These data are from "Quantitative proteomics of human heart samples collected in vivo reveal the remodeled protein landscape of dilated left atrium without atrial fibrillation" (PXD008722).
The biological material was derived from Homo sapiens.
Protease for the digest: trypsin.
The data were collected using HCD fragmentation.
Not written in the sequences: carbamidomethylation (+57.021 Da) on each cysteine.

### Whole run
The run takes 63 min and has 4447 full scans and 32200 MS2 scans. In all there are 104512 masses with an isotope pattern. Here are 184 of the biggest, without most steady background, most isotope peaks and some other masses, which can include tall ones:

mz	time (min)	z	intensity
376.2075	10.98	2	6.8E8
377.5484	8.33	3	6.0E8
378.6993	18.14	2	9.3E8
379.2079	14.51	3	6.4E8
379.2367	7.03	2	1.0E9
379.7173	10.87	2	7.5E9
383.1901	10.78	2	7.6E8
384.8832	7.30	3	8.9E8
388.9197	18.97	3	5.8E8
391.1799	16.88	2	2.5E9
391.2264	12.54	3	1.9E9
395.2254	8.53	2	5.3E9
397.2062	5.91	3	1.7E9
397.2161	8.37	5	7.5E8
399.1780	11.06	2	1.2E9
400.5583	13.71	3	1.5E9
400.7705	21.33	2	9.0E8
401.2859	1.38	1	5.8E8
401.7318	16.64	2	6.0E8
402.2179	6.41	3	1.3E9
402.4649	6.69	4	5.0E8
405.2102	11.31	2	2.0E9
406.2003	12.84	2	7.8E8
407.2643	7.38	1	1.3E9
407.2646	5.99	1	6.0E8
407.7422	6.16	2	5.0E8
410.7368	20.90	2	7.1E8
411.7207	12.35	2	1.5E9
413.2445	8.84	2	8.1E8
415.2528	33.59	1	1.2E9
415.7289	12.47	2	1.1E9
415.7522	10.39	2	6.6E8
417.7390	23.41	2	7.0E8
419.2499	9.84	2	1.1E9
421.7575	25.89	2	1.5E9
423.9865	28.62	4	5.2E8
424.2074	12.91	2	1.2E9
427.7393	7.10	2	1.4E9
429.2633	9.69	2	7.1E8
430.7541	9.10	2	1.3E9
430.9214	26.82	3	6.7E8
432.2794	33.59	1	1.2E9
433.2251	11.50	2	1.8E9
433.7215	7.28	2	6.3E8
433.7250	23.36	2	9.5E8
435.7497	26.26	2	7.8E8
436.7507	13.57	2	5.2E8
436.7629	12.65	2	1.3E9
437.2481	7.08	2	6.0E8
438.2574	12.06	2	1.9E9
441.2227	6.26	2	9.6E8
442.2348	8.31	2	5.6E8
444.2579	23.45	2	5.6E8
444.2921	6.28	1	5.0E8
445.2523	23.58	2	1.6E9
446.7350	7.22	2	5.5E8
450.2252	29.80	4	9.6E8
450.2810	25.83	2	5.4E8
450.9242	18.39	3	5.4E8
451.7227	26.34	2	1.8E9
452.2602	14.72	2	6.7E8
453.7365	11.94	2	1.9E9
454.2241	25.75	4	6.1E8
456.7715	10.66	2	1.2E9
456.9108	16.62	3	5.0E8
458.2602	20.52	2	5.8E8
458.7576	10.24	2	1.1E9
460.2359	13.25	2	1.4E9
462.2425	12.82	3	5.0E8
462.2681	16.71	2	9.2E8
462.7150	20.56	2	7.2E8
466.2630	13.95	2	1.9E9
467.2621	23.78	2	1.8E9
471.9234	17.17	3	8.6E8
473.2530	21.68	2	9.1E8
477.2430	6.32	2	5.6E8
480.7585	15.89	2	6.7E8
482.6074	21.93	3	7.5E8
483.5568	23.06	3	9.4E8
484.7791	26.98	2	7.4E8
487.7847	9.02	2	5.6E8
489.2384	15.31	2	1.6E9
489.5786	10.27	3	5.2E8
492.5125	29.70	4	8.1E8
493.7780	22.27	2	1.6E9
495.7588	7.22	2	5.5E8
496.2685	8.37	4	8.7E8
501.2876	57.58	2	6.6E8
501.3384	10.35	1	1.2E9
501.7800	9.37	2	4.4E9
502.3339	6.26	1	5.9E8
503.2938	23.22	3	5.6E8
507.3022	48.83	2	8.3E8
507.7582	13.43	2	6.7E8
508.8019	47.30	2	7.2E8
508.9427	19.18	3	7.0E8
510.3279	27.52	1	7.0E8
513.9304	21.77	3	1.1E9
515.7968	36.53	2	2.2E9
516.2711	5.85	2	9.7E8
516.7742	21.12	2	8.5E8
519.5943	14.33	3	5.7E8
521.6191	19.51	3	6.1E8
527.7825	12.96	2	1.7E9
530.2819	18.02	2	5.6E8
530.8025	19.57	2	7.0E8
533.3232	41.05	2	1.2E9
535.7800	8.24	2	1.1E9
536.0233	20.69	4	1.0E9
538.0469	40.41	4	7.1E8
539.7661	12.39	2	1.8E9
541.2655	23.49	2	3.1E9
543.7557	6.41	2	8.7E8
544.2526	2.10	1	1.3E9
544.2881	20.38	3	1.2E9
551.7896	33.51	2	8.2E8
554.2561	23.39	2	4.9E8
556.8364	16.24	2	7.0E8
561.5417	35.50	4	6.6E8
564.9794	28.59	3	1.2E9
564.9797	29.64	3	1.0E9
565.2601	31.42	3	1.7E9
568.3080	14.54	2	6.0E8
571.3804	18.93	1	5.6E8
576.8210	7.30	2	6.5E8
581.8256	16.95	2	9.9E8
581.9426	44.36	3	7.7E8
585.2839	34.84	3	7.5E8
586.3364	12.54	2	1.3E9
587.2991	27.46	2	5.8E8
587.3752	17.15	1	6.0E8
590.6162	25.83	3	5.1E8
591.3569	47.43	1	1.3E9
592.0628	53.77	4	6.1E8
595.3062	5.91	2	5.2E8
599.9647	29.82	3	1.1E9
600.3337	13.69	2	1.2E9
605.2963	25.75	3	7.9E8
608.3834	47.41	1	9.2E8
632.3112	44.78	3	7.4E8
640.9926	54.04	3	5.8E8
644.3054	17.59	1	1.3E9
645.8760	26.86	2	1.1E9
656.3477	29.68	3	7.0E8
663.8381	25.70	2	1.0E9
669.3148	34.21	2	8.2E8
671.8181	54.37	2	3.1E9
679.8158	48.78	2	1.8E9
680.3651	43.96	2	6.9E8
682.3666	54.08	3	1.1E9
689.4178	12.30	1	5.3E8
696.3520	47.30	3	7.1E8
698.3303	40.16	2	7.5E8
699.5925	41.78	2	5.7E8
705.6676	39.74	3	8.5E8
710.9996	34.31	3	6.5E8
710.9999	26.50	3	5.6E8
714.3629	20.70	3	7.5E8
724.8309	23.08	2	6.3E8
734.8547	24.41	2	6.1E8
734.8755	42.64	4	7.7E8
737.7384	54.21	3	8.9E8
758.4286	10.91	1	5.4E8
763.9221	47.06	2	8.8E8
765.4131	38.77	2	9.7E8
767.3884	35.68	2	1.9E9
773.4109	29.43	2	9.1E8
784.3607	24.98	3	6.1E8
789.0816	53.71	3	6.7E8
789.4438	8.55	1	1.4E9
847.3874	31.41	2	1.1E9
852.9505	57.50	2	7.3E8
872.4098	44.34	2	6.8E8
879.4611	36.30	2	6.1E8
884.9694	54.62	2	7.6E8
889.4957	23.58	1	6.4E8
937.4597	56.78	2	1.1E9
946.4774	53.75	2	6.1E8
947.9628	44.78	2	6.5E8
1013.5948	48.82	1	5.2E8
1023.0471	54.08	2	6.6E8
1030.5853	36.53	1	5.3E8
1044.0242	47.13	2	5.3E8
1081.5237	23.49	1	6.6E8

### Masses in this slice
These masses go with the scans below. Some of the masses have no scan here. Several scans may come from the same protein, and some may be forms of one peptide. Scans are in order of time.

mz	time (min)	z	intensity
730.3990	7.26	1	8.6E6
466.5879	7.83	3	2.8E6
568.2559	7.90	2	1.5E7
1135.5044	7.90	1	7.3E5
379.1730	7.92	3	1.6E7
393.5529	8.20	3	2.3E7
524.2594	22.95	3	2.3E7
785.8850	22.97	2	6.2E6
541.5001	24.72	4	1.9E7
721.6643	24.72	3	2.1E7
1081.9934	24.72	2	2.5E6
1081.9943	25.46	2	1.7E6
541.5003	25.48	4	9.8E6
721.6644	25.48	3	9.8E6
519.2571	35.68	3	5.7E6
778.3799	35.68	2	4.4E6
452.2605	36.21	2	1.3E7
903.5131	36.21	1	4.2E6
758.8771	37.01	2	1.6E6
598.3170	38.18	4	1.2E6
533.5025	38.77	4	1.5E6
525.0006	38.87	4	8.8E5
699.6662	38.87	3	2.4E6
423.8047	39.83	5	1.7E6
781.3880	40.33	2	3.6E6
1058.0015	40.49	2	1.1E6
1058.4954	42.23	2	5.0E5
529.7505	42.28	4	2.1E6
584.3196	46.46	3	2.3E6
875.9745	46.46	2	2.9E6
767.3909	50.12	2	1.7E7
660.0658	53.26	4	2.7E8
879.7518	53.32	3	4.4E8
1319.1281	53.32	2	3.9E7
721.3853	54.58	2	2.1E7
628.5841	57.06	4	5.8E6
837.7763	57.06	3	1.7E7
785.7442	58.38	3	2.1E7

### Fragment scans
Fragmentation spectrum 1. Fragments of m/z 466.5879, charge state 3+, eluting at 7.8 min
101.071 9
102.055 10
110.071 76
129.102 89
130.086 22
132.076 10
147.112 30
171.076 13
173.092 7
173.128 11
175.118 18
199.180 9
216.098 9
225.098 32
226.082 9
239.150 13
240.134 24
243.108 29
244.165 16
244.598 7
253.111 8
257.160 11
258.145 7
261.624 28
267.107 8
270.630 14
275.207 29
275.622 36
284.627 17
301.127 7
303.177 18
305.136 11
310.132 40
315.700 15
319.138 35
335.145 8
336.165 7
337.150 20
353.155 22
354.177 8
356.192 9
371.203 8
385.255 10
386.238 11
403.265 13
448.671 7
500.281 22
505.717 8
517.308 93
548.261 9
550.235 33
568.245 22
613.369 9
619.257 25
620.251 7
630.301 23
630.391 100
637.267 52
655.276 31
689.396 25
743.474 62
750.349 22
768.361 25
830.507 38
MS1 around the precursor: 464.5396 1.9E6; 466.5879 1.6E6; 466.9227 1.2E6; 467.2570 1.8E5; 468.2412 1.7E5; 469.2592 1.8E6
Proposed peptide: HSQNTSLINQKK - very strong
Source protein: Myosin-6 (MYH6, P13533) (or a close relative)
Assignments:
147.112 y1
275.207 y2
403.265 y3
517.308 y4
630.391 y5
315.700 y5^2+
743.474 y6
830.507 y7
225.098 b2
353.155 b3
568.245 b5
284.627 b5^2+
655.276 b6
768.361 b7
129.102 y1-H2O
130.086 y1-NH3
385.255 y3-H2O
386.238 y3-NH3
500.281 y4-NH3
613.369 y5-NH3
335.145 b3-H2O
550.235 b5-H2O
275.622 b5-H2O^2+
637.267 b6-H2O
319.138 b6-H2O^2+
750.349 b7-H2O
216.098 SQ internal
243.108 QN internal
257.160 QK internal
356.192 INQ internal
371.203 NQK internal
101.071 Imm-Q
110.071 Imm-H

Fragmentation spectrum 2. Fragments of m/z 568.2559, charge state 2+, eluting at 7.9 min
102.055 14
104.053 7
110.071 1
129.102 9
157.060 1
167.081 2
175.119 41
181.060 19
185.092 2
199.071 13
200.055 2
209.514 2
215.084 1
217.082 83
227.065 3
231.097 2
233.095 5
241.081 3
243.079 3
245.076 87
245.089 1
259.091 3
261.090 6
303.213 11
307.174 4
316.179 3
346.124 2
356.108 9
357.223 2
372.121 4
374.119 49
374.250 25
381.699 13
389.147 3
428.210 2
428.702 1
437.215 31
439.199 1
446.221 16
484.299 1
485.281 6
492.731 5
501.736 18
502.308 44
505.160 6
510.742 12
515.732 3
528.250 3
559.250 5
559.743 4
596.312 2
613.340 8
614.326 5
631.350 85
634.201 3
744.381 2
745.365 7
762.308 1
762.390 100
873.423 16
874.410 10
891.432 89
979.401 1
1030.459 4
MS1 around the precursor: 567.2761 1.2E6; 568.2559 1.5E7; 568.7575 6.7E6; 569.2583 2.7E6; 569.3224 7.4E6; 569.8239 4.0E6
Proposed peptide: DEEMEQAKR - very strong
Source protein: Myosin-6 (MYH6, P13533) (or a close relative)
Assignments:
175.119 y1
303.213 y2
374.250 y3
502.308 y4
631.350 y5
316.179 y5^2+
762.390 y6
381.699 y6^2+
891.432 y7
446.221 y7^2+
510.742 y8^2+
245.076 b2
374.119 b3
505.160 b4
634.201 b5
357.223 y3-NH3
484.299 y4-H2O
485.281 y4-NH3
613.340 y5-H2O
614.326 y5-NH3
307.174 y5-H2O^2+
744.381 y6-H2O
745.365 y6-NH3
873.423 y7-H2O
874.410 y7-NH3
437.215 y7-H2O^2+
501.736 y8-H2O^2+
227.065 b2-H2O
356.108 b3-H2O
217.082 a2
346.124 a3
559.250 p-H2O^2+
559.743 p-NH3^2+
231.097 EE-CO internal
233.095 EM-CO internal
241.081 EE-H2O internal
243.079 EM-H2O internal
259.091 EE internal
261.090 EM internal
389.147 MEQ internal
102.055 Imm-E
104.053 Imm-M

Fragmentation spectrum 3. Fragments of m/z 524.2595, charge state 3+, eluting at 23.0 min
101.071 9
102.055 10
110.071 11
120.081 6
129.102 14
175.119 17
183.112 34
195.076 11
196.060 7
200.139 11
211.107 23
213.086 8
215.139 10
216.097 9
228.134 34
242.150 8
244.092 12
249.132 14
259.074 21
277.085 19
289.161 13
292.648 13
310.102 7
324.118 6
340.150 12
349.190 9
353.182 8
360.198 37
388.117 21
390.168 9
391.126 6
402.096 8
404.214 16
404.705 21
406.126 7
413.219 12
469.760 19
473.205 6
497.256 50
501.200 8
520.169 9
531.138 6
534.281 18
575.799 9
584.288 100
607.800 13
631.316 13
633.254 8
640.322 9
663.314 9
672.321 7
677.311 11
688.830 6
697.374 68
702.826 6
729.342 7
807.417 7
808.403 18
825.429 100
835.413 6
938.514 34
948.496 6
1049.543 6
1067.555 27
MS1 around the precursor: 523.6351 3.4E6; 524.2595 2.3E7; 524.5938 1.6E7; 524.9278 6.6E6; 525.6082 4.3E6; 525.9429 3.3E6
Proposed peptide: LNEM[Oxidation]EIQLSHANR - very strong
Source protein: Myosin-6 (MYH6, P13533) (or a close relative)
Assignments:
175.119 y1
289.161 y2
360.198 y3
497.256 y4
249.132 y4^2+
584.288 y5
292.648 y5^2+
697.374 y6
349.190 y6^2+
825.429 y7
413.219 y7^2+
938.514 y8
469.760 y8^2+
1067.555 y9
534.281 y9^2+
607.800 y10^2+
672.321 y11^2+
729.342 y12^2+
228.134 b2
633.254 b5
807.417 y7-H2O
808.403 y7-NH3
404.214 y7-H2O^2+
404.705 y7-NH3^2+
1049.543 y9-H2O
575.799 y10-CH4SO^2+
640.322 y11-CH4SO^2+
663.314 y11-H2O^2+
211.107 b2-NH3
340.150 b3-NH3
200.139 a2
216.097 NE-CO internal
242.150 IQ internal
244.092 NE internal
259.074 EM[Oxidation]-H2O internal
277.085 EM[Oxidation] internal
388.117 EM[Oxidation]E-H2O internal
390.168 M[Oxidation]EI internal
391.126 NEM[Oxidation] internal
406.126 EM[Oxidation]E internal
520.169 NEM[Oxidation]E internal
101.071 Imm-Q
102.055 Imm-E
110.071 Imm-H

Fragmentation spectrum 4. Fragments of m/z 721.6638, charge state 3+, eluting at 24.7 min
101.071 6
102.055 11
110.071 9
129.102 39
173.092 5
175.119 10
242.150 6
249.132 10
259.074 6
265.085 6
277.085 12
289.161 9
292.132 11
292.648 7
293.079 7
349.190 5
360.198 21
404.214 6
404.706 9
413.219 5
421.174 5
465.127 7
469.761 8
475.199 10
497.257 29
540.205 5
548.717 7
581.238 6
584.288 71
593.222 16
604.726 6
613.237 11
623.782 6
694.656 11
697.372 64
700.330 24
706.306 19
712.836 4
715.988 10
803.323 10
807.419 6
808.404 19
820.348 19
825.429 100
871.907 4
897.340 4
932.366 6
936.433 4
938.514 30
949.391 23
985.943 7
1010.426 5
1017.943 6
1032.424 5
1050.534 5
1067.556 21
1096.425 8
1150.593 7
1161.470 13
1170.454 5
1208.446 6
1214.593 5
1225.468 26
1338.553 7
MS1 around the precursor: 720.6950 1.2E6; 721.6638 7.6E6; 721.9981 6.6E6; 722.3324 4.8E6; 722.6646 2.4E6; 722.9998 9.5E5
Against scan 3, this peptide measures about 592.21 Da heavier. The peaks in common include that scan's y5^2+, y6, y6^2+, y7, y7^2+, y8, y8^2+ and y9. Moved by the same mass: scan 3's b2 to 820.348 (b7 here), b5 to 1225.468 (b10 here).
Proposed peptide: KM[Dioxidation]EGDLNEM[Oxidation]EIQLSHANR - strong
Source protein: Myosin-6 (MYH6, P13533) (or a close relative)
Assignments:
175.119 y1
289.161 y2
360.198 y3
497.257 y4
249.132 y4^2+
584.288 y5
292.648 y5^2+
697.372 y6
349.190 y6^2+
825.429 y7
413.219 y7^2+
938.514 y8
469.761 y8^2+
1067.556 y9
1214.593 y10
871.907 y15^2+
936.433 y16^2+
1017.943 y17^2+
292.132 b2
421.174 b3
593.222 b5
706.306 b6
820.348 b7
949.391 b8
475.199 b8^2+
1096.425 b9
548.717 b9^2+
1225.468 b10
613.237 b10^2+
1338.553 b11
807.419 y7-H2O
808.404 y7-NH3
404.214 y7-H2O^2+
404.706 y7-NH3^2+
1050.534 y9-NH3
1150.593 y10-CH4SO
985.943 y17-CH4SO^2+
803.323 b7-NH3
932.366 b8-NH3
1032.424 b9-CH4SO
540.205 b9-NH3^2+
1161.470 b10-CH4SO
1208.446 b10-NH3
604.726 b10-NH3^2+
700.330 p-CH4SO^3+
715.988 p-NH3^3+
242.150 IQ internal
259.074 EM[Oxidation]-H2O internal
265.085 M[Dioxidation]E-CO internal
277.085 EM[Oxidation] internal
293.079 M[Dioxidation]E internal
465.127 M[Dioxidation]EGD internal
101.071 Imm-Q
102.055 Imm-E
110.071 Imm-H

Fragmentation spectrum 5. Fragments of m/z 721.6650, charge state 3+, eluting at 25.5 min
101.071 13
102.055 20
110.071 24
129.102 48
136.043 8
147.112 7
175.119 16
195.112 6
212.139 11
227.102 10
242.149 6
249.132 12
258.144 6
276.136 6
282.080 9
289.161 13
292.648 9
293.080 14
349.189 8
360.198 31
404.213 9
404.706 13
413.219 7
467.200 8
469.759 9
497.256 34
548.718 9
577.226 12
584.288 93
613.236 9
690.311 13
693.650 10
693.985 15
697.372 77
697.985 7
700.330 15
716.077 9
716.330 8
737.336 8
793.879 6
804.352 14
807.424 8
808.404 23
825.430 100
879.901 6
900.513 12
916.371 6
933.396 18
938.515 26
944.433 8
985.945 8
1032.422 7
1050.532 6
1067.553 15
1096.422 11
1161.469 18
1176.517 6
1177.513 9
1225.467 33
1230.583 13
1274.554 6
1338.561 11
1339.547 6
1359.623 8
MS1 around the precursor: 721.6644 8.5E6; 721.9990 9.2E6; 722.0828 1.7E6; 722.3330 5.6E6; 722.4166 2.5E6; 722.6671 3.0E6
The same precursor as scan 4. A modification may sit on another residue here, which would move the fragments between the two sites. Shared peaks include scan 4's y5^2+, y6, y6^2+, y7, y7^2+, y8, y8^2+ and y9.
Proposed peptide: KM[Oxidation]EGDLNEM[Dioxidation]EIQLSHANR - strong
Source protein: Myosin-6 (MYH6, P13533) (or a close relative)
Assignments:
175.119 y1
289.161 y2
360.198 y3
497.256 y4
249.132 y4^2+
584.288 y5
292.648 y5^2+
697.372 y6
349.189 y6^2+
825.430 y7
413.219 y7^2+
938.515 y8
469.759 y8^2+
1067.553 y9
1230.583 y10
1359.623 y11
737.336 y12^2+
793.879 y13^2+
879.901 y15^2+
944.433 y16^2+
276.136 b2
577.226 b5
690.311 b6
804.352 b7
933.396 b8
467.200 b8^2+
1096.422 b9
548.718 b9^2+
1225.467 b10
613.236 b10^2+
1338.561 b11
807.424 y7-H2O
808.404 y7-NH3
404.213 y7-H2O^2+
404.706 y7-NH3^2+
1050.532 y9-NH3
212.139 b2-CH4SO
916.371 b8-NH3
1032.422 b9-CH4SO
1161.469 b10-CH4SO
1274.554 b11-CH4SO
700.330 p-CH4SO^3+
242.149 IQ internal
293.080 EM[Dioxidation] internal
101.071 Imm-Q
102.055 Imm-E
110.071 Imm-H

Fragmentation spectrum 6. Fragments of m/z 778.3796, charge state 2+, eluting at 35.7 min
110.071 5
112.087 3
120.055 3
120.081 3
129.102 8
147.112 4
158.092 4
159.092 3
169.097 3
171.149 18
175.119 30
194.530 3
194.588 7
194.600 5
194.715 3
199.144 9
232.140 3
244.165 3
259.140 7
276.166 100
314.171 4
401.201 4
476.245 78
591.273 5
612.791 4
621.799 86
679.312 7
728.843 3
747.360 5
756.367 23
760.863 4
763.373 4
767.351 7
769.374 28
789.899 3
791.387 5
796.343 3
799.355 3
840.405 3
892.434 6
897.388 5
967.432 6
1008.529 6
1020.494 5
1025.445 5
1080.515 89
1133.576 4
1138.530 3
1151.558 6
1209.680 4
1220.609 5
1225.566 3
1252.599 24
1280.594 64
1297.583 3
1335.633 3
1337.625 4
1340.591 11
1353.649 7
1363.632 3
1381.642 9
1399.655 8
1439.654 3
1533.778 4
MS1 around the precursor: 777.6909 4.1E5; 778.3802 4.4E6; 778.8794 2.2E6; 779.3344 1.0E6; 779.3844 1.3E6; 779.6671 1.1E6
Proposed peptide: VVDSLQTSLDAETR + a sodium ion in place of a proton (+21.982 Da) (site open) - strong
Source protein: Myosin-6 (MYH6, P13533) (or a close relative)
Assignments:
175.119 y1
276.166 y2
476.245 y4
591.273 y5
791.387 y7
892.434 y8
1020.494 y9
1133.576 y10
1220.609 y11
679.312 y12^2+
728.843 y13^2+
199.144 b2
1080.515 b10
1151.558 b11
1280.594 b12
1381.642 b13
158.092 y1-NH3
259.140 y2-NH3
1340.591 y12-NH3
1439.654 y13-NH3
747.360 b7-H2O
1363.632 b13-H2O
171.149 a2
1252.599 a12
1353.649 a13
769.374 p-H2O^2+
112.087 Imm-R-NH3

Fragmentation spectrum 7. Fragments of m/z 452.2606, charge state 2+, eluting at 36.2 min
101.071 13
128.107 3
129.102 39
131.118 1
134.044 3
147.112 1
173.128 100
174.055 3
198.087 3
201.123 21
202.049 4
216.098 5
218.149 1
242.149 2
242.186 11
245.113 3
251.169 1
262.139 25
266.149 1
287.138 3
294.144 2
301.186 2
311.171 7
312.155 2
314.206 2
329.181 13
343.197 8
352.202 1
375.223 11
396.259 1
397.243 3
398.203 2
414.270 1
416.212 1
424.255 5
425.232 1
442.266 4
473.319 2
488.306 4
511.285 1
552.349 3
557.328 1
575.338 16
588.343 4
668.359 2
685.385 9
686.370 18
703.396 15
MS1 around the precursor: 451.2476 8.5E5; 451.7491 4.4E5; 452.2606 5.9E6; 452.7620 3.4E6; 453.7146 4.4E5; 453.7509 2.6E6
Proposed peptide: SLQSLLKD - very strong
Source protein: Myosin-6 (MYH6, P13533) (or a close relative)
Assignments:
134.044 y1
262.139 y2
375.223 y3
488.306 y4
575.338 y5
703.396 y6
352.202 y6^2+
201.123 b2
329.181 b3
416.212 b4
245.113 y2-NH3
557.328 y5-H2O
685.385 y6-H2O
686.370 y6-NH3
343.197 y6-H2O^2+
311.171 b3-H2O
312.155 b3-NH3
398.203 b4-H2O
511.285 b5-H2O
173.128 a2
301.186 a3
198.087 QS-H2O internal
216.098 QS internal
242.149 LQ internal
242.186 LK internal
314.206 SLL internal
442.266 LQSL internal
101.071 Imm-Q

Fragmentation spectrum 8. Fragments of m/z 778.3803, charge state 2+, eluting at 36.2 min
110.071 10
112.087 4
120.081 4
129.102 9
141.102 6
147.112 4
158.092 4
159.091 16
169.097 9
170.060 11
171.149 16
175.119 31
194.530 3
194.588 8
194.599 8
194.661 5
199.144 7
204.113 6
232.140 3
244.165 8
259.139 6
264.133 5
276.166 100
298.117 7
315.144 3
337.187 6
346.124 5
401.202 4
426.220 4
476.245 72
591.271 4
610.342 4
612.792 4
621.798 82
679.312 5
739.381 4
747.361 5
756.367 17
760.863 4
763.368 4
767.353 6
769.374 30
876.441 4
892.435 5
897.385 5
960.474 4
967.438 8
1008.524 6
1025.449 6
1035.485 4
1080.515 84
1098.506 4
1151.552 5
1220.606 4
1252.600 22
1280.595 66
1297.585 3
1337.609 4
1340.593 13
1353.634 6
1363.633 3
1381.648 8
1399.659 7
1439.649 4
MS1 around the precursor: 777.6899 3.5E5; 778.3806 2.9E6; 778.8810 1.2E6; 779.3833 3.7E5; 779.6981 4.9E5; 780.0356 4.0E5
Same precursor as scan 6. The peaks in common include scan 6's b13, y1, y2, y4, y5, y8, y11 and y12^2+.
Proposed peptide: VVDSLQTSLDAETR with a sodium ion in place of a proton (+21.982 Da) (unlocalised) - strong
Source protein: Myosin-6 (MYH6, P13533) (or a close relative)
Assignments:
175.119 y1
276.166 y2
476.245 y4
591.271 y5
892.435 y8
1220.606 y11
679.312 y12^2+
199.144 b2
1080.515 b10
1151.552 b11
1280.595 b12
1381.648 b13
158.092 y1-NH3
259.139 y2-NH3
1340.593 y12-NH3
1439.649 y13-NH3
747.361 b7-H2O
1363.633 b13-H2O
171.149 a2
1252.600 a12
769.374 p-H2O^2+
112.087 Imm-R-NH3

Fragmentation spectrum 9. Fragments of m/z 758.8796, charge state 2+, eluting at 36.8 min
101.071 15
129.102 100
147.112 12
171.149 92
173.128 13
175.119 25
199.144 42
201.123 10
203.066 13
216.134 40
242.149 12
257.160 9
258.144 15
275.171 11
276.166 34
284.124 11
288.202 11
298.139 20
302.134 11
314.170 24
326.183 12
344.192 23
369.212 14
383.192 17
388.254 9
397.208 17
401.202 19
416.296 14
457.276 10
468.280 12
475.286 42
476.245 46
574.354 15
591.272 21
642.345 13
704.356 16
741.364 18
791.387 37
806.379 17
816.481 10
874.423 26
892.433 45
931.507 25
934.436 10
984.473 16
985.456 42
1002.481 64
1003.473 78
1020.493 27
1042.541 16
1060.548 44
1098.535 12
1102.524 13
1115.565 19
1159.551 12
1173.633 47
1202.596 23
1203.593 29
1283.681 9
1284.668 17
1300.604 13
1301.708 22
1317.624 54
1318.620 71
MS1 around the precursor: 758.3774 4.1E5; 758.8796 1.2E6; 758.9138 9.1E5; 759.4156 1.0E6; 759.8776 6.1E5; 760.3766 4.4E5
Against scan 6, the neutral mass is about 39.00 Da lighter. The peaks in common include scan 6's b2, y1, y2, y4, y5, y7 and y8.
Proposed peptide: VVDSLQ[Ammonia-loss]TSLDAETR - moderate
Source protein: Myosin-6 (MYH6, P13533) (or a close relative), if the peptide is right
Assignments:
175.119 y1
276.166 y2
476.245 y4
591.272 y5
704.356 y6
791.387 y7
892.433 y8
1003.473 y9
1203.593 y11
1318.620 y12
199.144 b2
314.170 b3
401.202 b4
874.423 y8-H2O
985.456 y9-H2O
1098.535 y10-H2O
1300.604 y12-H2O
383.192 b4-H2O
171.149 a2
173.128 SL-CO internal
201.123 SL internal
203.066 DS internal
284.124 VDS-H2O internal
302.134 VDS internal

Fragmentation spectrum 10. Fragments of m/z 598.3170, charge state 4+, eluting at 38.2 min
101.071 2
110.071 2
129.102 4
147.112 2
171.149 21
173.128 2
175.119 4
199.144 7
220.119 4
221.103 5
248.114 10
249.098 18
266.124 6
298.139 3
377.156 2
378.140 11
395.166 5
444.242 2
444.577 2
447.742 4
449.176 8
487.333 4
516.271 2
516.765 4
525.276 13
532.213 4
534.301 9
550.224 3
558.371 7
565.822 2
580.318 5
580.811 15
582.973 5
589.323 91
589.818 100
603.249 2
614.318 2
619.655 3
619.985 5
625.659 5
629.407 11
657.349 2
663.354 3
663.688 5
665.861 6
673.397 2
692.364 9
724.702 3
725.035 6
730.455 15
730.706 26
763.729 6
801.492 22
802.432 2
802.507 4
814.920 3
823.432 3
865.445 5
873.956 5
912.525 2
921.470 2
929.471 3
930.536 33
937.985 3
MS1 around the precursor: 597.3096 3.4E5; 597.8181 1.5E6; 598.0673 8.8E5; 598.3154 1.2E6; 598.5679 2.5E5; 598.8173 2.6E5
Proposed peptide: VVDSLQTSLDAETRSRNEVLR isolated at M+2 - very strong
Source protein: Myosin-6 (MYH6, P13533)
Assignments:
175.119 y1
565.822 y9^2+
665.861 y11^2+
444.242 y11^3+
823.432 y14^2+
873.956 y15^2+
582.973 y15^3+
937.985 y16^2+
625.659 y16^3+
663.354 y17^3+
692.364 y18^3+
730.706 y19^3+
763.729 y20^3+
199.144 b2
657.349 y11-NH3^2+
814.920 y14-NH3^2+
865.445 y15-NH3^2+
929.471 y16-NH3^2+
171.149 a2
101.071 Imm-Q
444.577 y11^3+ M+1
663.688 y17^3+ M+1

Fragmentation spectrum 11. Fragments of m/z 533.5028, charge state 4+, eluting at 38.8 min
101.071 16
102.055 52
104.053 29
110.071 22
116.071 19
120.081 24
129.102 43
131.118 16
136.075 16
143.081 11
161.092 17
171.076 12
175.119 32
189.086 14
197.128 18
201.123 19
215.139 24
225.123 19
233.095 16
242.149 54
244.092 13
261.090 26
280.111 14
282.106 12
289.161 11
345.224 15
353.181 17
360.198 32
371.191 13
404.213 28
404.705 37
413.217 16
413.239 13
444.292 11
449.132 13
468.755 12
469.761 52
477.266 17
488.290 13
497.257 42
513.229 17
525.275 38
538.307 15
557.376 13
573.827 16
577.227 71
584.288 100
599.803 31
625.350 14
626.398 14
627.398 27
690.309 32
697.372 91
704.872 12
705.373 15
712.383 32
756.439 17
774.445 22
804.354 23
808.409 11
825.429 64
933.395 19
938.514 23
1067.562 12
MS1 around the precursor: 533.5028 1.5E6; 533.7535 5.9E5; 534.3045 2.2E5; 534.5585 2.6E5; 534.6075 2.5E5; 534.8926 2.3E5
Against scan 4, this peptide measures about 31.99 Da lighter. The peaks in common include scan 4's y4, y5, y6, y7, y7^2+, y8, y8^2+ and y9.
Proposed peptide: KM[Oxidation]EGDLNEMEIQLSHANR - very strong
Source protein: Myosin-6 (MYH6, P13533) (or a close relative)
Assignments:
175.119 y1
289.161 y2
360.198 y3
497.257 y4
584.288 y5
697.372 y6
825.429 y7
413.217 y7^2+
938.514 y8
469.761 y8^2+
1067.562 y9
599.803 y10^2+
577.227 b5
690.309 b6
804.354 b7
933.395 b8
808.409 y7-NH3
404.213 y7-H2O^2+
404.705 y7-NH3^2+
525.275 y9-H2O^2+
513.229 b5-CH4SO
280.111 b5-H2O^2+
201.123 LS internal
233.095 EM-CO internal
242.149 IQ internal
244.092 NE internal
261.090 EM internal
353.181 EIQ-H2O internal
371.191 EIQ internal
449.132 M[Oxidation]EGD internal
101.071 Imm-Q
102.055 Imm-E
104.053 Imm-M
110.071 Imm-H

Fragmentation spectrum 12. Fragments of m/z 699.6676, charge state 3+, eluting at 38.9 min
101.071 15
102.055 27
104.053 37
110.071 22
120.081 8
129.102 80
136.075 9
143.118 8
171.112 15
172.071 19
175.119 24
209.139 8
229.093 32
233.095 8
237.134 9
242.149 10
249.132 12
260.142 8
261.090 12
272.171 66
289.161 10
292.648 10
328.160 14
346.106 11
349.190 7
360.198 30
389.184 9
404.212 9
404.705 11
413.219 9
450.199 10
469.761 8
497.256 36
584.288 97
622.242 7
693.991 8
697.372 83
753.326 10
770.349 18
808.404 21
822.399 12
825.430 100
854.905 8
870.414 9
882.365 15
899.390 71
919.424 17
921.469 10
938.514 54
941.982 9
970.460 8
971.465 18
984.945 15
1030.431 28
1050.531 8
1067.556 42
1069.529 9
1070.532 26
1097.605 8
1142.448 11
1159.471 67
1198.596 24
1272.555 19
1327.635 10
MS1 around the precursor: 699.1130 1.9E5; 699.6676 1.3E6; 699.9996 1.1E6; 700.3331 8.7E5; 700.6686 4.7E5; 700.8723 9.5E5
Against scan 11, the neutral mass is about 34.00 Da lighter. Shared peaks include scan 11's y4, y5, y6, y7, y7^2+, y8, y8^2+ and y9. Shifted by that mass: scan 11's b7 to 770.349, b8 to 899.390.
Proposed peptide: KMEGD[Dehydrated]LNEMEIQLSHANR - strong
Source protein: Myosin-6 (MYH6, P13533) (or a close relative)
Assignments:
175.119 y1
289.161 y2
360.198 y3
497.256 y4
249.132 y4^2+
584.288 y5
292.648 y5^2+
697.372 y6
349.190 y6^2+
825.430 y7
413.219 y7^2+
938.514 y8
469.761 y8^2+
1067.556 y9
1198.596 y10
1327.635 y11
854.905 y15^2+
919.424 y16^2+
984.945 y17^2+
260.142 b2
389.184 b3
770.349 b7
899.390 b8
450.199 b8^2+
1030.431 b9
1159.471 b10
1272.555 b11
808.404 y7-NH3
404.212 y7-H2O^2+
404.705 y7-NH3^2+
1050.531 y9-NH3
753.326 b7-NH3
882.365 b8-NH3
1142.448 b10-NH3
693.991 p-NH3^3+
233.095 ME-CO internal
242.149 IQ internal
261.090 ME internal
101.071 Imm-Q
102.055 Imm-E
104.053 Imm-M
110.071 Imm-H

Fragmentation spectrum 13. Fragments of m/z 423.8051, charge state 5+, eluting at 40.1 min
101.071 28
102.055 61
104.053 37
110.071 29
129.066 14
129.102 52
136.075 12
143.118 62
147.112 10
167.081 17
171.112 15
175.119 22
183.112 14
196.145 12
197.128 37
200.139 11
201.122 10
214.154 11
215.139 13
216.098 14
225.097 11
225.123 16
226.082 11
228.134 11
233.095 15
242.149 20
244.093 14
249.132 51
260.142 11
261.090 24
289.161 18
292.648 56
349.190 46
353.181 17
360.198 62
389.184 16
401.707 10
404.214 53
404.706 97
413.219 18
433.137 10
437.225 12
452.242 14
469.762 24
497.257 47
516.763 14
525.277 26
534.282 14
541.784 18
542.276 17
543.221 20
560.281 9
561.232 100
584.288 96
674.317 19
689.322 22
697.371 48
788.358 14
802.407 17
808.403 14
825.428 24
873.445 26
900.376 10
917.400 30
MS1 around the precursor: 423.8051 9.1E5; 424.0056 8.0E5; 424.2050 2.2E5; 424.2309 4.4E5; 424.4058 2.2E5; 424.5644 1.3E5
Against scan 11, the neutral mass is about 15.99 Da lighter. Shared peaks include that scan's y2, y3, y4, y5, y6, y7, y7^2+ and y8^2+. Shifted by that mass: that scan's b5 to 561.232, b6 to 674.317, b7 to 788.358, b8 to 917.400.
Proposed peptide: KMEGDLNEMEIQLSHANR - very strong
Source protein: Myosin-6 (MYH6, P13533) (or a close relative)
Assignments:
175.119 y1
289.161 y2
360.198 y3
497.257 y4
249.132 y4^2+
584.288 y5
292.648 y5^2+
697.371 y6
349.190 y6^2+
825.428 y7
413.219 y7^2+
469.762 y8^2+
534.282 y9^2+
260.142 b2
389.184 b3
561.232 b5
674.317 b6
788.358 b7
917.400 b8
808.403 y7-NH3
404.214 y7-H2O^2+
404.706 y7-NH3^2+
525.277 y9-H2O^2+
543.221 b5-H2O
900.376 b8-NH3
183.112 LS-H2O internal
200.139 LN-CO internal
201.122 LS internal
214.154 IQ-CO internal
216.098 NE-CO internal
225.097 SH internal
226.082 NE-H2O internal
228.134 LN internal
233.095 ME-CO internal
242.149 IQ internal
244.093 NE internal
261.090 ME internal
433.137 MEGD internal
101.071 Imm-Q
102.055 Imm-E
104.053 Imm-M
110.071 Imm-H

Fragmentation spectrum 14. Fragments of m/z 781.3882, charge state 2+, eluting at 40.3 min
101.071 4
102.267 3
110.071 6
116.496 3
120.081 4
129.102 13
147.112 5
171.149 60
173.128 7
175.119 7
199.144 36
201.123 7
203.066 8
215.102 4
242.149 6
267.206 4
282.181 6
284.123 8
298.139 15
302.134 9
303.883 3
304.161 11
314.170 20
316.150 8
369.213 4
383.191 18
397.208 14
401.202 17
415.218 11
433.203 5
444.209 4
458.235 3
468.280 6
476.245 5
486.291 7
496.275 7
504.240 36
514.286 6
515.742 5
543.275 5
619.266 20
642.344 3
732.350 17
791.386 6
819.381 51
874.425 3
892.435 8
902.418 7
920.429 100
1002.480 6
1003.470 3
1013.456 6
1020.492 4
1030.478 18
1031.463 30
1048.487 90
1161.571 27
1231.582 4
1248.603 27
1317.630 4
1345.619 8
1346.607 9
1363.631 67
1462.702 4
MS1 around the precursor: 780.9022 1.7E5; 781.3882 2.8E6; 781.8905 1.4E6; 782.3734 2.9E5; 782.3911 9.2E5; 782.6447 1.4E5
Proposed peptide: VVDSLQTSLDAET[Formyl]R - strong
Source protein: Myosin-6 (MYH6, P13533) (or a close relative)
Assignments:
175.119 y1
304.161 y2
433.203 y3
504.240 y4
619.266 y5
732.350 y6
819.381 y7
920.429 y8
1048.487 y9
1161.571 y10
1248.603 y11
1363.631 y12
1462.702 y13
199.144 b2
314.170 b3
401.202 b4
514.286 b5
642.344 b6
902.418 y8-H2O
1030.478 y9-H2O
1031.463 y9-NH3
515.742 y9-H2O^2+
1231.582 y11-NH3
1345.619 y12-H2O
1346.607 y12-NH3
383.191 b4-H2O
496.275 b5-H2O
171.149 a2
486.291 a5
173.128 SL-CO internal
201.123 SL internal
203.066 DS internal
215.102 VD internal
242.149 LQ internal
284.123 VDS-H2O internal
298.139 DSL-H2O internal
302.134 VDS internal
316.150 DSL internal
415.218 VDSL internal
444.209 DSLQ internal
101.071 Imm-Q

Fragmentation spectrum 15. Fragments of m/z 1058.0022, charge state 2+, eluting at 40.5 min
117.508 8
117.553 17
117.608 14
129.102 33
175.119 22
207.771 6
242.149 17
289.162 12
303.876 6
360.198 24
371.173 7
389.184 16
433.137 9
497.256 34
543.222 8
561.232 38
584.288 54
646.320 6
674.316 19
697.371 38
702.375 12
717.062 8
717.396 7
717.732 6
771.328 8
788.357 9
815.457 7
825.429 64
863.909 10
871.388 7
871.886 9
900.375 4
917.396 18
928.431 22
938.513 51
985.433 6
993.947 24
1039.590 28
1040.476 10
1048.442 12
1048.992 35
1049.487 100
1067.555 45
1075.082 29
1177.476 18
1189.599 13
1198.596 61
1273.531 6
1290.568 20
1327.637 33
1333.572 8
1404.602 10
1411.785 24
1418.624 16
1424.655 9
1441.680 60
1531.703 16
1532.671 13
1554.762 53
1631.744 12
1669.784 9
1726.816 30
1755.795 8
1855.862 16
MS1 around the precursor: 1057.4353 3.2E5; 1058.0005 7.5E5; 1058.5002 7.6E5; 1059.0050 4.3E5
The same neutral mass as scan 13, in a different charge state and at about the same time. Recurring here: that scan's b8, y1, y2, y3, y4, y5, y6 and y7.
Proposed peptide: KMEGDLNEMEIQLSHANR - very strong
Source protein: Myosin-6 (MYH6, P13533) (or a close relative)
Assignments:
175.119 y1
289.162 y2
360.198 y3
497.256 y4
584.288 y5
697.371 y6
825.429 y7
938.513 y8
1067.555 y9
1198.596 y10
1327.637 y11
1441.680 y12
1554.762 y13
1669.784 y14
1726.816 y15
863.909 y15^2+
1855.862 y16
928.431 y16^2+
993.947 y17^2+
389.184 b3
561.232 b5
674.316 b6
788.357 b7
917.396 b8
1048.442 b9
1177.476 b10
1290.568 b11
1418.624 b12
1531.703 b13
1755.795 b15
1424.655 y12-NH3
985.433 y17-NH3^2+
371.173 b3-H2O
543.222 b5-H2O
771.328 b7-NH3
900.375 b8-NH3
1273.531 b11-NH3
646.320 a6
1048.992 p-H2O^2+
1049.487 p-NH3^2+
242.149 IQ internal
433.137 MEGD internal

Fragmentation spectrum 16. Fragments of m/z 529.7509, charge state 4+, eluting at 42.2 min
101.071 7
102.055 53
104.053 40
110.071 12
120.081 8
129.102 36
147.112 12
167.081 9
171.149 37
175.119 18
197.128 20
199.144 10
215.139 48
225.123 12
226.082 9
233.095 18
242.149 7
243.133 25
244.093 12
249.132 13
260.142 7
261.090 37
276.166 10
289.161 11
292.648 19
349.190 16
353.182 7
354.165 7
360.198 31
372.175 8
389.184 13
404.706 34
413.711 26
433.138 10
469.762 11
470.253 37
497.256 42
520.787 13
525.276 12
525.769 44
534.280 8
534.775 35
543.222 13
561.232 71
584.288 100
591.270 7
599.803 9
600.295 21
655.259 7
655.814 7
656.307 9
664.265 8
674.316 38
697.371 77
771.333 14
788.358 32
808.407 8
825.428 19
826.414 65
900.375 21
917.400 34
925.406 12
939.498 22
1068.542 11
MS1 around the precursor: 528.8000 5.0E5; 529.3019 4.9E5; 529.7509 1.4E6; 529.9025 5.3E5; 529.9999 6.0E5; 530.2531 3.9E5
Relative to scan 15, this peptide measures about 0.98 Da heavier. Recurring here: that scan's b7, b8, y1, y2, y3, y4, y5 and y6. Shifted by that mass: scan 15's y7 to 826.414, y8 to 939.498, y9 to 1068.542.
Proposed peptide: KMEGDLNEMEIQ[Deamidated]LSHANR - very strong
Source protein: Myosin-6 (MYH6, P13533) (or a close relative)
Assignments:
175.119 y1
289.161 y2
360.198 y3
497.256 y4
249.132 y4^2+
584.288 y5
292.648 y5^2+
697.371 y6
349.190 y6^2+
826.414 y7
413.711 y7^2+
939.498 y8
470.253 y8^2+
1068.542 y9
534.775 y9^2+
600.295 y10^2+
260.142 b2
389.184 b3
561.232 b5
674.316 b6
788.358 b7
917.400 b8
808.407 y7-H2O
404.706 y7-H2O^2+
525.769 y9-H2O^2+
655.814 y11-H2O^2+
543.222 b5-H2O
656.307 b6-H2O
771.333 b7-NH3
900.375 b8-NH3
215.139 EI-CO internal
225.123 EI-H2O internal
226.082 NE-H2O internal
233.095 ME-CO internal
243.133 EI internal
244.093 NE internal
261.090 ME internal
354.165 EIQ[Deamidated]-H2O internal
372.175 EIQ[Deamidated] internal
433.138 MEGD internal
102.055 Imm-E
104.053 Imm-M
110.071 Imm-H

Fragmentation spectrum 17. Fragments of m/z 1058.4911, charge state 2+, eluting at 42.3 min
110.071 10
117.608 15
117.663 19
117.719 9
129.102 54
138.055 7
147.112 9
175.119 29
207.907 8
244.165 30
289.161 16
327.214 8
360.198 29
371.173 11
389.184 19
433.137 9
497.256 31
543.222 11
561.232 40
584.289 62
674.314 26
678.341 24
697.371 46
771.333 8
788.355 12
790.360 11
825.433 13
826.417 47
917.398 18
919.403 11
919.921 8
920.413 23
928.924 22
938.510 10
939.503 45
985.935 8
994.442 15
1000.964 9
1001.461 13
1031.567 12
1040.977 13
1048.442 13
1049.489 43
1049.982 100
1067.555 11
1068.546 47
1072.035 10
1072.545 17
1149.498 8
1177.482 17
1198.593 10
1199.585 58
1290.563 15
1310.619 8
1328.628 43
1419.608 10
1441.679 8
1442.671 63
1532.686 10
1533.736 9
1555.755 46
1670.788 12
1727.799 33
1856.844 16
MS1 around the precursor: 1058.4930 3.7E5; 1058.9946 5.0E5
The same neutral mass as scan 16, at another charge and at about the same time. Shared peaks include scan 16's y2, y3, y4, y5, y6, y7, y8 and y9.
Proposed peptide: KMEGDLNEMEIQ[Deamidated]LSHANR - very strong
Source protein: Myosin-6 (MYH6, P13533) (or a close relative)
Assignments:
175.119 y1
289.161 y2
360.198 y3
497.256 y4
584.289 y5
697.371 y6
826.417 y7
939.503 y8
1068.546 y9
1199.585 y10
1328.628 y11
1442.671 y12
1555.755 y13
1670.788 y14
1727.799 y15
1856.844 y16
928.924 y16^2+
994.442 y17^2+
389.184 b3
561.232 b5
674.314 b6
788.355 b7
917.398 b8
1048.442 b9
1177.482 b10
1290.563 b11
1419.608 b12
1532.686 b13
1310.619 y11-H2O
919.921 y16-H2O^2+
920.413 y16-NH3^2+
985.935 y17-NH3^2+
371.173 b3-H2O
543.222 b5-H2O
771.333 b7-NH3
1049.489 p-H2O^2+
1049.982 p-NH3^2+
433.137 MEGD internal
110.071 Imm-H

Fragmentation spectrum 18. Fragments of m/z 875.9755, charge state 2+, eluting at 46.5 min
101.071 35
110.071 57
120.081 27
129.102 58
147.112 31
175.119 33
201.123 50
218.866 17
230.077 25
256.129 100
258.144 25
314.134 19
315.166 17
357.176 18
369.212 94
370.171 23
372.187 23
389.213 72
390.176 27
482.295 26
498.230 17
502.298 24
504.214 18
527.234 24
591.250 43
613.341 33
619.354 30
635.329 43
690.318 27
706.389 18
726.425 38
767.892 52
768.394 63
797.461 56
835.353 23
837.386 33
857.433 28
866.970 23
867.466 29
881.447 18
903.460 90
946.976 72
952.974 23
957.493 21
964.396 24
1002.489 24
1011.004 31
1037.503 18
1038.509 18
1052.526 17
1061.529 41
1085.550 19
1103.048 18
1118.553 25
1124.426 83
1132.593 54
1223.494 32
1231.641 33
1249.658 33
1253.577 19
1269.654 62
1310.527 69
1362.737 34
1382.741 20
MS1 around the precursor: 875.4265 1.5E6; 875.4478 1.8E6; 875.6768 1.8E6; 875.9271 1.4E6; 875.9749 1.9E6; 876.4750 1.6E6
Proposed peptide: [Formyl]-VQLLHSQNTSLINQK - strong
Source protein: Myosin-6 (MYH6, P13533) (or a close relative)
Assignments:
147.112 y1
389.213 y3
502.298 y4
1132.593 y10
1269.654 y11
635.329 y11^2+
1382.741 y12
256.129 b2
369.212 b3
482.295 b4
619.354 b5
706.389 b6
1249.658 b11
1362.737 b12
129.102 y1-H2O
258.144 y2-NH3
372.187 y3-NH3
1118.553 b10-H2O
1231.641 b11-H2O
866.970 p-H2O^2+
867.466 p-NH3^2+
101.071 Imm-Q
110.071 Imm-H

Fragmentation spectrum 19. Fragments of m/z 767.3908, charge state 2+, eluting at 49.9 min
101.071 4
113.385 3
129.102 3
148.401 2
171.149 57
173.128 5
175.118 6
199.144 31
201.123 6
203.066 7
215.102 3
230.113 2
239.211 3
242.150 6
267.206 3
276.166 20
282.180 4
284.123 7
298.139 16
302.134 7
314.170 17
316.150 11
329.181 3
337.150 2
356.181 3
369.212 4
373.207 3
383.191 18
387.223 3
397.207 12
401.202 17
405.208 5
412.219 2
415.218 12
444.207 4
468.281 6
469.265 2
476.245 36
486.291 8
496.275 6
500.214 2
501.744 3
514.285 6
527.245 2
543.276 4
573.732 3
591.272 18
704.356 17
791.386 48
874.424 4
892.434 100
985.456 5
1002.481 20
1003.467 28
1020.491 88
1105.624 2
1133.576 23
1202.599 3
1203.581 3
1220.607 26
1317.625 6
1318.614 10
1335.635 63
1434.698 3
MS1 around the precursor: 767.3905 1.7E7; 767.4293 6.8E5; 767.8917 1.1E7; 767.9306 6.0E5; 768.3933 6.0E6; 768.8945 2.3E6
Against scan 6, this peptide measures about 21.98 Da lighter. Shared peaks include scan 6's y2, y4, y5, y7, y8, y9, y10 and y11.
Proposed peptide: VVDSLQTSLDAETR - very strong
Source protein: Myosin-6 (MYH6, P13533) (or a close relative)
Assignments:
175.118 y1
276.166 y2
405.208 y3
476.245 y4
591.272 y5
704.356 y6
791.386 y7
892.434 y8
1020.491 y9
1133.576 y10
1220.607 y11
1335.635 y12
1434.698 y13
199.144 b2
314.170 b3
401.202 b4
514.285 b5
874.424 y8-H2O
1002.481 y9-H2O
1003.467 y9-NH3
501.744 y9-H2O^2+
1202.599 y11-H2O
1203.581 y11-NH3
1317.625 y12-H2O
1318.614 y12-NH3
383.191 b4-H2O
496.275 b5-H2O
171.149 a2
373.207 a4
486.291 a5
173.128 SL-CO internal
201.123 SL internal
203.066 DS internal
215.102 VD internal
230.113 QT internal
242.150 LQ internal
284.123 VDS-H2O internal
298.139 DSL-H2O internal
302.134 VDS internal
316.150 DSL internal
329.181 SLQ internal
415.218 VDSL internal
444.207 DSLQ internal
101.071 Imm-Q

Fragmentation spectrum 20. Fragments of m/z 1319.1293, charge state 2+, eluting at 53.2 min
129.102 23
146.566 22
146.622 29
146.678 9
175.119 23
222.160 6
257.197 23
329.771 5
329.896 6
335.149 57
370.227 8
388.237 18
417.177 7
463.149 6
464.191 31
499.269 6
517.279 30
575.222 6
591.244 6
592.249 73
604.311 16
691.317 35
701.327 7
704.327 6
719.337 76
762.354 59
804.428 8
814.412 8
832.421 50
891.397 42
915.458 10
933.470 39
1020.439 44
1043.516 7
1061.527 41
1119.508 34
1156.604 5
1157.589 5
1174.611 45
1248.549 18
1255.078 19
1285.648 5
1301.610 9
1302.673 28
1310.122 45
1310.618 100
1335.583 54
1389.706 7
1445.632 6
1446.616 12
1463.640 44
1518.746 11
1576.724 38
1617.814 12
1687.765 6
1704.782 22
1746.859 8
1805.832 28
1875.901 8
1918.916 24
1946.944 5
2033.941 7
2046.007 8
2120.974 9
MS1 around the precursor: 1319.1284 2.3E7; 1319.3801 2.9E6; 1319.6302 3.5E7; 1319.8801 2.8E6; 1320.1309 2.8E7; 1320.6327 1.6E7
Proposed peptide: KKMESDLTQLQSEVEEAVQECR - very strong
Source protein: Myosin-6 (MYH6, P13533)
Assignments:
175.119 y1
335.149 y2
464.191 y3
592.249 y4
691.317 y5
762.354 y6
891.397 y7
1020.439 y8
1119.508 y9
1248.549 y10
1335.583 y11
1463.640 y12
1576.724 y13
1704.782 y14
1805.832 y15
1918.916 y16
2033.941 y17
2120.974 y18
1255.078 y21^2+
257.197 b2
388.237 b3
517.279 b4
604.311 b5
719.337 b6
832.421 b7
933.470 b8
1061.527 b9
1174.611 b10
1302.673 b11
1389.706 b12
1518.746 b13
1617.814 b14
1746.859 b15
1875.901 b16
1946.944 b17
2046.007 b18
575.222 y4-NH3
1445.632 y12-H2O
1446.616 y12-NH3
1687.765 y14-NH3
370.227 b3-H2O
499.269 b4-H2O
701.327 b6-H2O
814.412 b7-H2O
915.458 b8-H2O
1043.516 b9-H2O
1156.604 b10-H2O
1157.589 b10-NH3
1285.648 b11-NH3
804.428 a7
1310.122 p-H2O^2+
1310.618 p-NH3^2+
463.149 MESD internal

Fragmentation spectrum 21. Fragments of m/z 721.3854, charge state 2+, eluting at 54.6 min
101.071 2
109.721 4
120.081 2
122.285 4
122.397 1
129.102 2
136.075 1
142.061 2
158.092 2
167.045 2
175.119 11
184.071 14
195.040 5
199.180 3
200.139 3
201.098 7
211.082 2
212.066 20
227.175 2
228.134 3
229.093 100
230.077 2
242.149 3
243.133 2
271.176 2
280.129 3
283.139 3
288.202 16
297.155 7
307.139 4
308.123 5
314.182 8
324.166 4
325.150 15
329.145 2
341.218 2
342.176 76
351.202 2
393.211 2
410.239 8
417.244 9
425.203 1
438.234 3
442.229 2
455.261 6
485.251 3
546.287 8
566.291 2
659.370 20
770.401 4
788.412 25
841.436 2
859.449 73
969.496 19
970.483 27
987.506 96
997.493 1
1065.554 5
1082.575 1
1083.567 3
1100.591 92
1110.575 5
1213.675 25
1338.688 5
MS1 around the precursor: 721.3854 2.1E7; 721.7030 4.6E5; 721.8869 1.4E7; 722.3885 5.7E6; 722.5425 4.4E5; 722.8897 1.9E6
Proposed peptide: NNLLQAELEELR - very strong
Source protein: Myosin-6 (MYH6, P13533) (or a close relative)
Assignments:
175.119 y1
288.202 y2
417.244 y3
546.287 y4
659.370 y5
788.412 y6
859.449 y7
987.506 y8
1100.591 y9
1213.675 y10
229.093 b2
342.176 b3
455.261 b4
158.092 y1-NH3
271.176 y2-NH3
770.401 y6-H2O
841.436 y7-H2O
969.496 y8-H2O
970.483 y8-NH3
485.251 y8-H2O^2+
1082.575 y9-H2O
1083.567 y9-NH3
211.082 b2-H2O
212.066 b2-NH3
324.166 b3-H2O
325.150 b3-NH3
438.234 b4-NH3
566.291 b5-NH3
201.098 a2
314.182 a3
199.180 LL-CO internal
200.139 NL-CO internal
227.175 LL internal
228.134 NL internal
242.149 LQ internal
243.133 EL internal
329.145 QAE internal
341.218 NLL internal
442.229 LQAE internal
101.071 Imm-Q

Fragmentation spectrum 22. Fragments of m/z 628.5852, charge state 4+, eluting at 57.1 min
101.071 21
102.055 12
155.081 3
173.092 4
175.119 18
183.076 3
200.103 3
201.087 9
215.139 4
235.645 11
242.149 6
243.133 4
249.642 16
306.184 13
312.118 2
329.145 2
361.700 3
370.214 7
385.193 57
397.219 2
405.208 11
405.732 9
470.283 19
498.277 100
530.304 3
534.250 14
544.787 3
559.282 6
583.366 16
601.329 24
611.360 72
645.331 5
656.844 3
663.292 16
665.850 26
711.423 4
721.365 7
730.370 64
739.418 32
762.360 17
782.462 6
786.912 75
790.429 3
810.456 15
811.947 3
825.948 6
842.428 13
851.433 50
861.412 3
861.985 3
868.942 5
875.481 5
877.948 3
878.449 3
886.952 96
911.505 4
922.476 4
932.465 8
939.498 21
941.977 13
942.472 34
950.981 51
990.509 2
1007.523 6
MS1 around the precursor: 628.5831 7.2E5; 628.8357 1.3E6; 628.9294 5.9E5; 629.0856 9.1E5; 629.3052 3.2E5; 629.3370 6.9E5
Proposed peptide: RNNLLQAELEELRAVVEQ[Deamidated]TER - very strong
Source protein: Myosin-6 (MYH6, P13533) (or a close relative)
Assignments:
175.119 y1
405.208 y3
534.250 y4
663.292 y5
762.360 y6
932.465 y8
544.787 y9^2+
601.329 y10^2+
665.850 y11^2+
730.370 y12^2+
786.912 y13^2+
851.433 y14^2+
886.952 y15^2+
950.981 y16^2+
1007.523 y17^2+
385.193 b3
498.277 b4
249.642 b4^2+
611.360 b5
306.184 b5^2+
739.418 b6
370.214 b6^2+
810.456 b7
405.732 b7^2+
939.498 b8
790.429 b13^2+
825.948 b14^2+
875.481 b15^2+
656.844 y11-H2O^2+
721.365 y12-H2O^2+
842.428 y14-H2O^2+
877.948 y15-H2O^2+
941.977 y16-H2O^2+
942.472 y16-NH3^2+
361.700 b6-NH3^2+
397.219 b7-NH3^2+
922.476 b8-NH3
470.283 a4
583.366 a5
711.423 a6
782.462 a7
911.505 a8
173.092 AE-CO internal
183.076 AE-H2O internal
200.103 QA internal
201.087 AE internal
215.139 EL-CO internal
242.149 LQ internal
243.133 EL internal
329.145 QAE internal
101.071 Imm-Q
102.055 Imm-E
878.449 y15-H2O^2+ M+1

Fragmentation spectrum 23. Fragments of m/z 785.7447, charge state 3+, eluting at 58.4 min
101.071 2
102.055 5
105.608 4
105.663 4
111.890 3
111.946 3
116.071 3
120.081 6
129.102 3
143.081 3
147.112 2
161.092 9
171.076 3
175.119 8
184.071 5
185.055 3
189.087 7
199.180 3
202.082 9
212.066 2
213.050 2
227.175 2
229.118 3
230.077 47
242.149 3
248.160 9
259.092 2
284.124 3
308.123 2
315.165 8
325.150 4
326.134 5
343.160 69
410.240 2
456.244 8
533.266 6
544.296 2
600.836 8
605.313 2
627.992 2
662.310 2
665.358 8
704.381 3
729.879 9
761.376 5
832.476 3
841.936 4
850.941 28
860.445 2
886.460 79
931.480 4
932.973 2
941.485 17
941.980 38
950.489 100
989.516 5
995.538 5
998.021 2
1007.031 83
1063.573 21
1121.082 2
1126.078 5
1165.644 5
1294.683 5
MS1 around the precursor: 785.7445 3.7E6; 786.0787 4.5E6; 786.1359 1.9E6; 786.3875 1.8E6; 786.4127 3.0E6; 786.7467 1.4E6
Proposed peptide: NN[Deamidated]LLQAELEELRAVVEQTER - moderate; else N[Deamidated]NLLQAELEELRAVVEQTER - very weak
Source protein: Myosin-6 (MYH6, P13533) (or a close relative)
Assignments (top candidate):
175.119 y1
533.266 y4
662.310 y5
761.376 y6
860.445 y7
931.480 y8
544.296 y9^2+
600.836 y10^2+
665.358 y11^2+
729.879 y12^2+
850.941 y14^2+
886.460 y15^2+
950.489 y16^2+
1007.031 y17^2+
1063.573 y18^2+
1121.082 y19^2+
230.077 b2
343.160 b3
456.244 b4
841.936 y14-H2O^2+
941.485 y16-H2O^2+
941.980 y16-NH3^2+
998.021 y17-H2O^2+
212.066 b2-H2O
213.050 b2-NH3
325.150 b3-H2O
326.134 b3-NH3
202.082 a2
315.165 a3
199.180 LL-CO internal
227.175 LL internal
229.118 N[Deamidated]L internal
242.149 LQ internal
259.092 EE internal
101.071 Imm-Q
102.055 Imm-E

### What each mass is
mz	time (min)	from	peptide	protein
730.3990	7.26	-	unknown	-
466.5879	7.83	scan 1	HSQNTSLINQKK	MYH6 (or a close relative)
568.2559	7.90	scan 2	DEEMEQAKR	MYH6 (or a close relative)
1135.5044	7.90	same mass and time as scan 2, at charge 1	DEEMEQAKR	MYH6 (or a close relative)
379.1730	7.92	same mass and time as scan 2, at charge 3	DEEMEQAKR	MYH6 (or a close relative)
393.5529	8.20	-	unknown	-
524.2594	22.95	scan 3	LNEM[Oxidation]EIQLSHANR	MYH6 (or a close relative)
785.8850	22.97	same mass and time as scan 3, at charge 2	LNEM[Oxidation]EIQLSHANR	MYH6 (or a close relative)
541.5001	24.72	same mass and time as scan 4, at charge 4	KM[Dioxidation]EGDLNEM[Oxidation]EIQLSHANR	MYH6 (or a close relative)
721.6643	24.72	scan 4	KM[Dioxidation]EGDLNEM[Oxidation]EIQLSHANR	MYH6 (or a close relative)
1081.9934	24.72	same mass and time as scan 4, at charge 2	KM[Dioxidation]EGDLNEM[Oxidation]EIQLSHANR	MYH6 (or a close relative)
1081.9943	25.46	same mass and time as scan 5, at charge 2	KM[Oxidation]EGDLNEM[Dioxidation]EIQLSHANR	MYH6 (or a close relative)
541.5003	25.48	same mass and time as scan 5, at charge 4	KM[Oxidation]EGDLNEM[Dioxidation]EIQLSHANR	MYH6 (or a close relative)
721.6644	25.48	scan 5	KM[Oxidation]EGDLNEM[Dioxidation]EIQLSHANR	MYH6 (or a close relative)
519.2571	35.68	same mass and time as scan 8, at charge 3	VVDSLQTSLDAETR + a sodium ion in place of a proton (+21.982 Da) (site open)	MYH6 (or a close relative)
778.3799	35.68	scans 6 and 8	VVDSLQTSLDAETR and a sodium ion in place of a proton (+21.982 Da), position not fixed by the fragments	MYH6 (or a close relative)
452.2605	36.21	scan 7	SLQSLLKD	MYH6 (or a close relative)
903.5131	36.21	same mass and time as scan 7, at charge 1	SLQSLLKD	MYH6 (or a close relative)
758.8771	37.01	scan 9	VVDSLQ[Ammonia-loss]TSLDAETR (uncertain)	MYH6 (or a close relative), if the peptide is right
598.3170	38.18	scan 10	VVDSLQTSLDAETRSRNEVLR isolated at M+2	MYH6
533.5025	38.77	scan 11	KM[Oxidation]EGDLNEMEIQLSHANR	MYH6 (or a close relative)
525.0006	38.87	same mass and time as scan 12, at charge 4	KMEGD[Dehydrated]LNEMEIQLSHANR	MYH6 (or a close relative)
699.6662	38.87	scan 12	KMEGD[Dehydrated]LNEMEIQLSHANR	MYH6 (or a close relative)
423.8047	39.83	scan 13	KMEGDLNEMEIQLSHANR	MYH6 (or a close relative)
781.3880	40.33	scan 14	VVDSLQTSLDAET[Formyl]R	MYH6 (or a close relative)
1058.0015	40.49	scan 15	KMEGDLNEMEIQLSHANR	MYH6 (or a close relative)
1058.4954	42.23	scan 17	KMEGDLNEMEIQ[Deamidated]LSHANR	MYH6 (or a close relative)
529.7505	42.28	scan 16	KMEGDLNEMEIQ[Deamidated]LSHANR	MYH6 (or a close relative)
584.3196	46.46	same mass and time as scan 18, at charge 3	[Formyl]-VQLLHSQNTSLINQK	MYH6 (or a close relative)
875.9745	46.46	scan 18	[Formyl]-VQLLHSQNTSLINQK	MYH6 (or a close relative)
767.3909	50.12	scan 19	VVDSLQTSLDAETR	MYH6 (or a close relative)
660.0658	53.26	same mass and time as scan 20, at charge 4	KKMESDLTQLQSEVEEAVQECR	MYH6
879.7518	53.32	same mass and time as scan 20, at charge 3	KKMESDLTQLQSEVEEAVQECR	MYH6
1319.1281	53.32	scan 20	KKMESDLTQLQSEVEEAVQECR	MYH6
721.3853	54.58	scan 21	NNLLQAELEELR	MYH6 (or a close relative)
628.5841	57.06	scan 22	RNNLLQAELEELRAVVEQ[Deamidated]TER	MYH6 (or a close relative)
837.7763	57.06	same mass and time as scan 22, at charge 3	RNNLLQAELEELRAVVEQ[Deamidated]TER	MYH6 (or a close relative)
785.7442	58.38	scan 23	NN[Deamidated]LLQAELEELRAVVEQTER (site uncertain)	MYH6 (or a close relative)

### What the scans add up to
- Scans 1, 2, 3, 4, 5, 6, 7, 8, 10, 11, 12, 13, 14, 15, 16, 17, 18, 19, 20, 21, 22 and 23: 12 peptides of Myosin-6 (MYH6, P13533). These scans cover residues 1582-1590, 1595-1615, 1619-1636, 1647-1654, 1679-1699 and 1715-1751 of its 1939 residues. 10 of the peptides could also come from a close relative. Scan 9 may belong here too.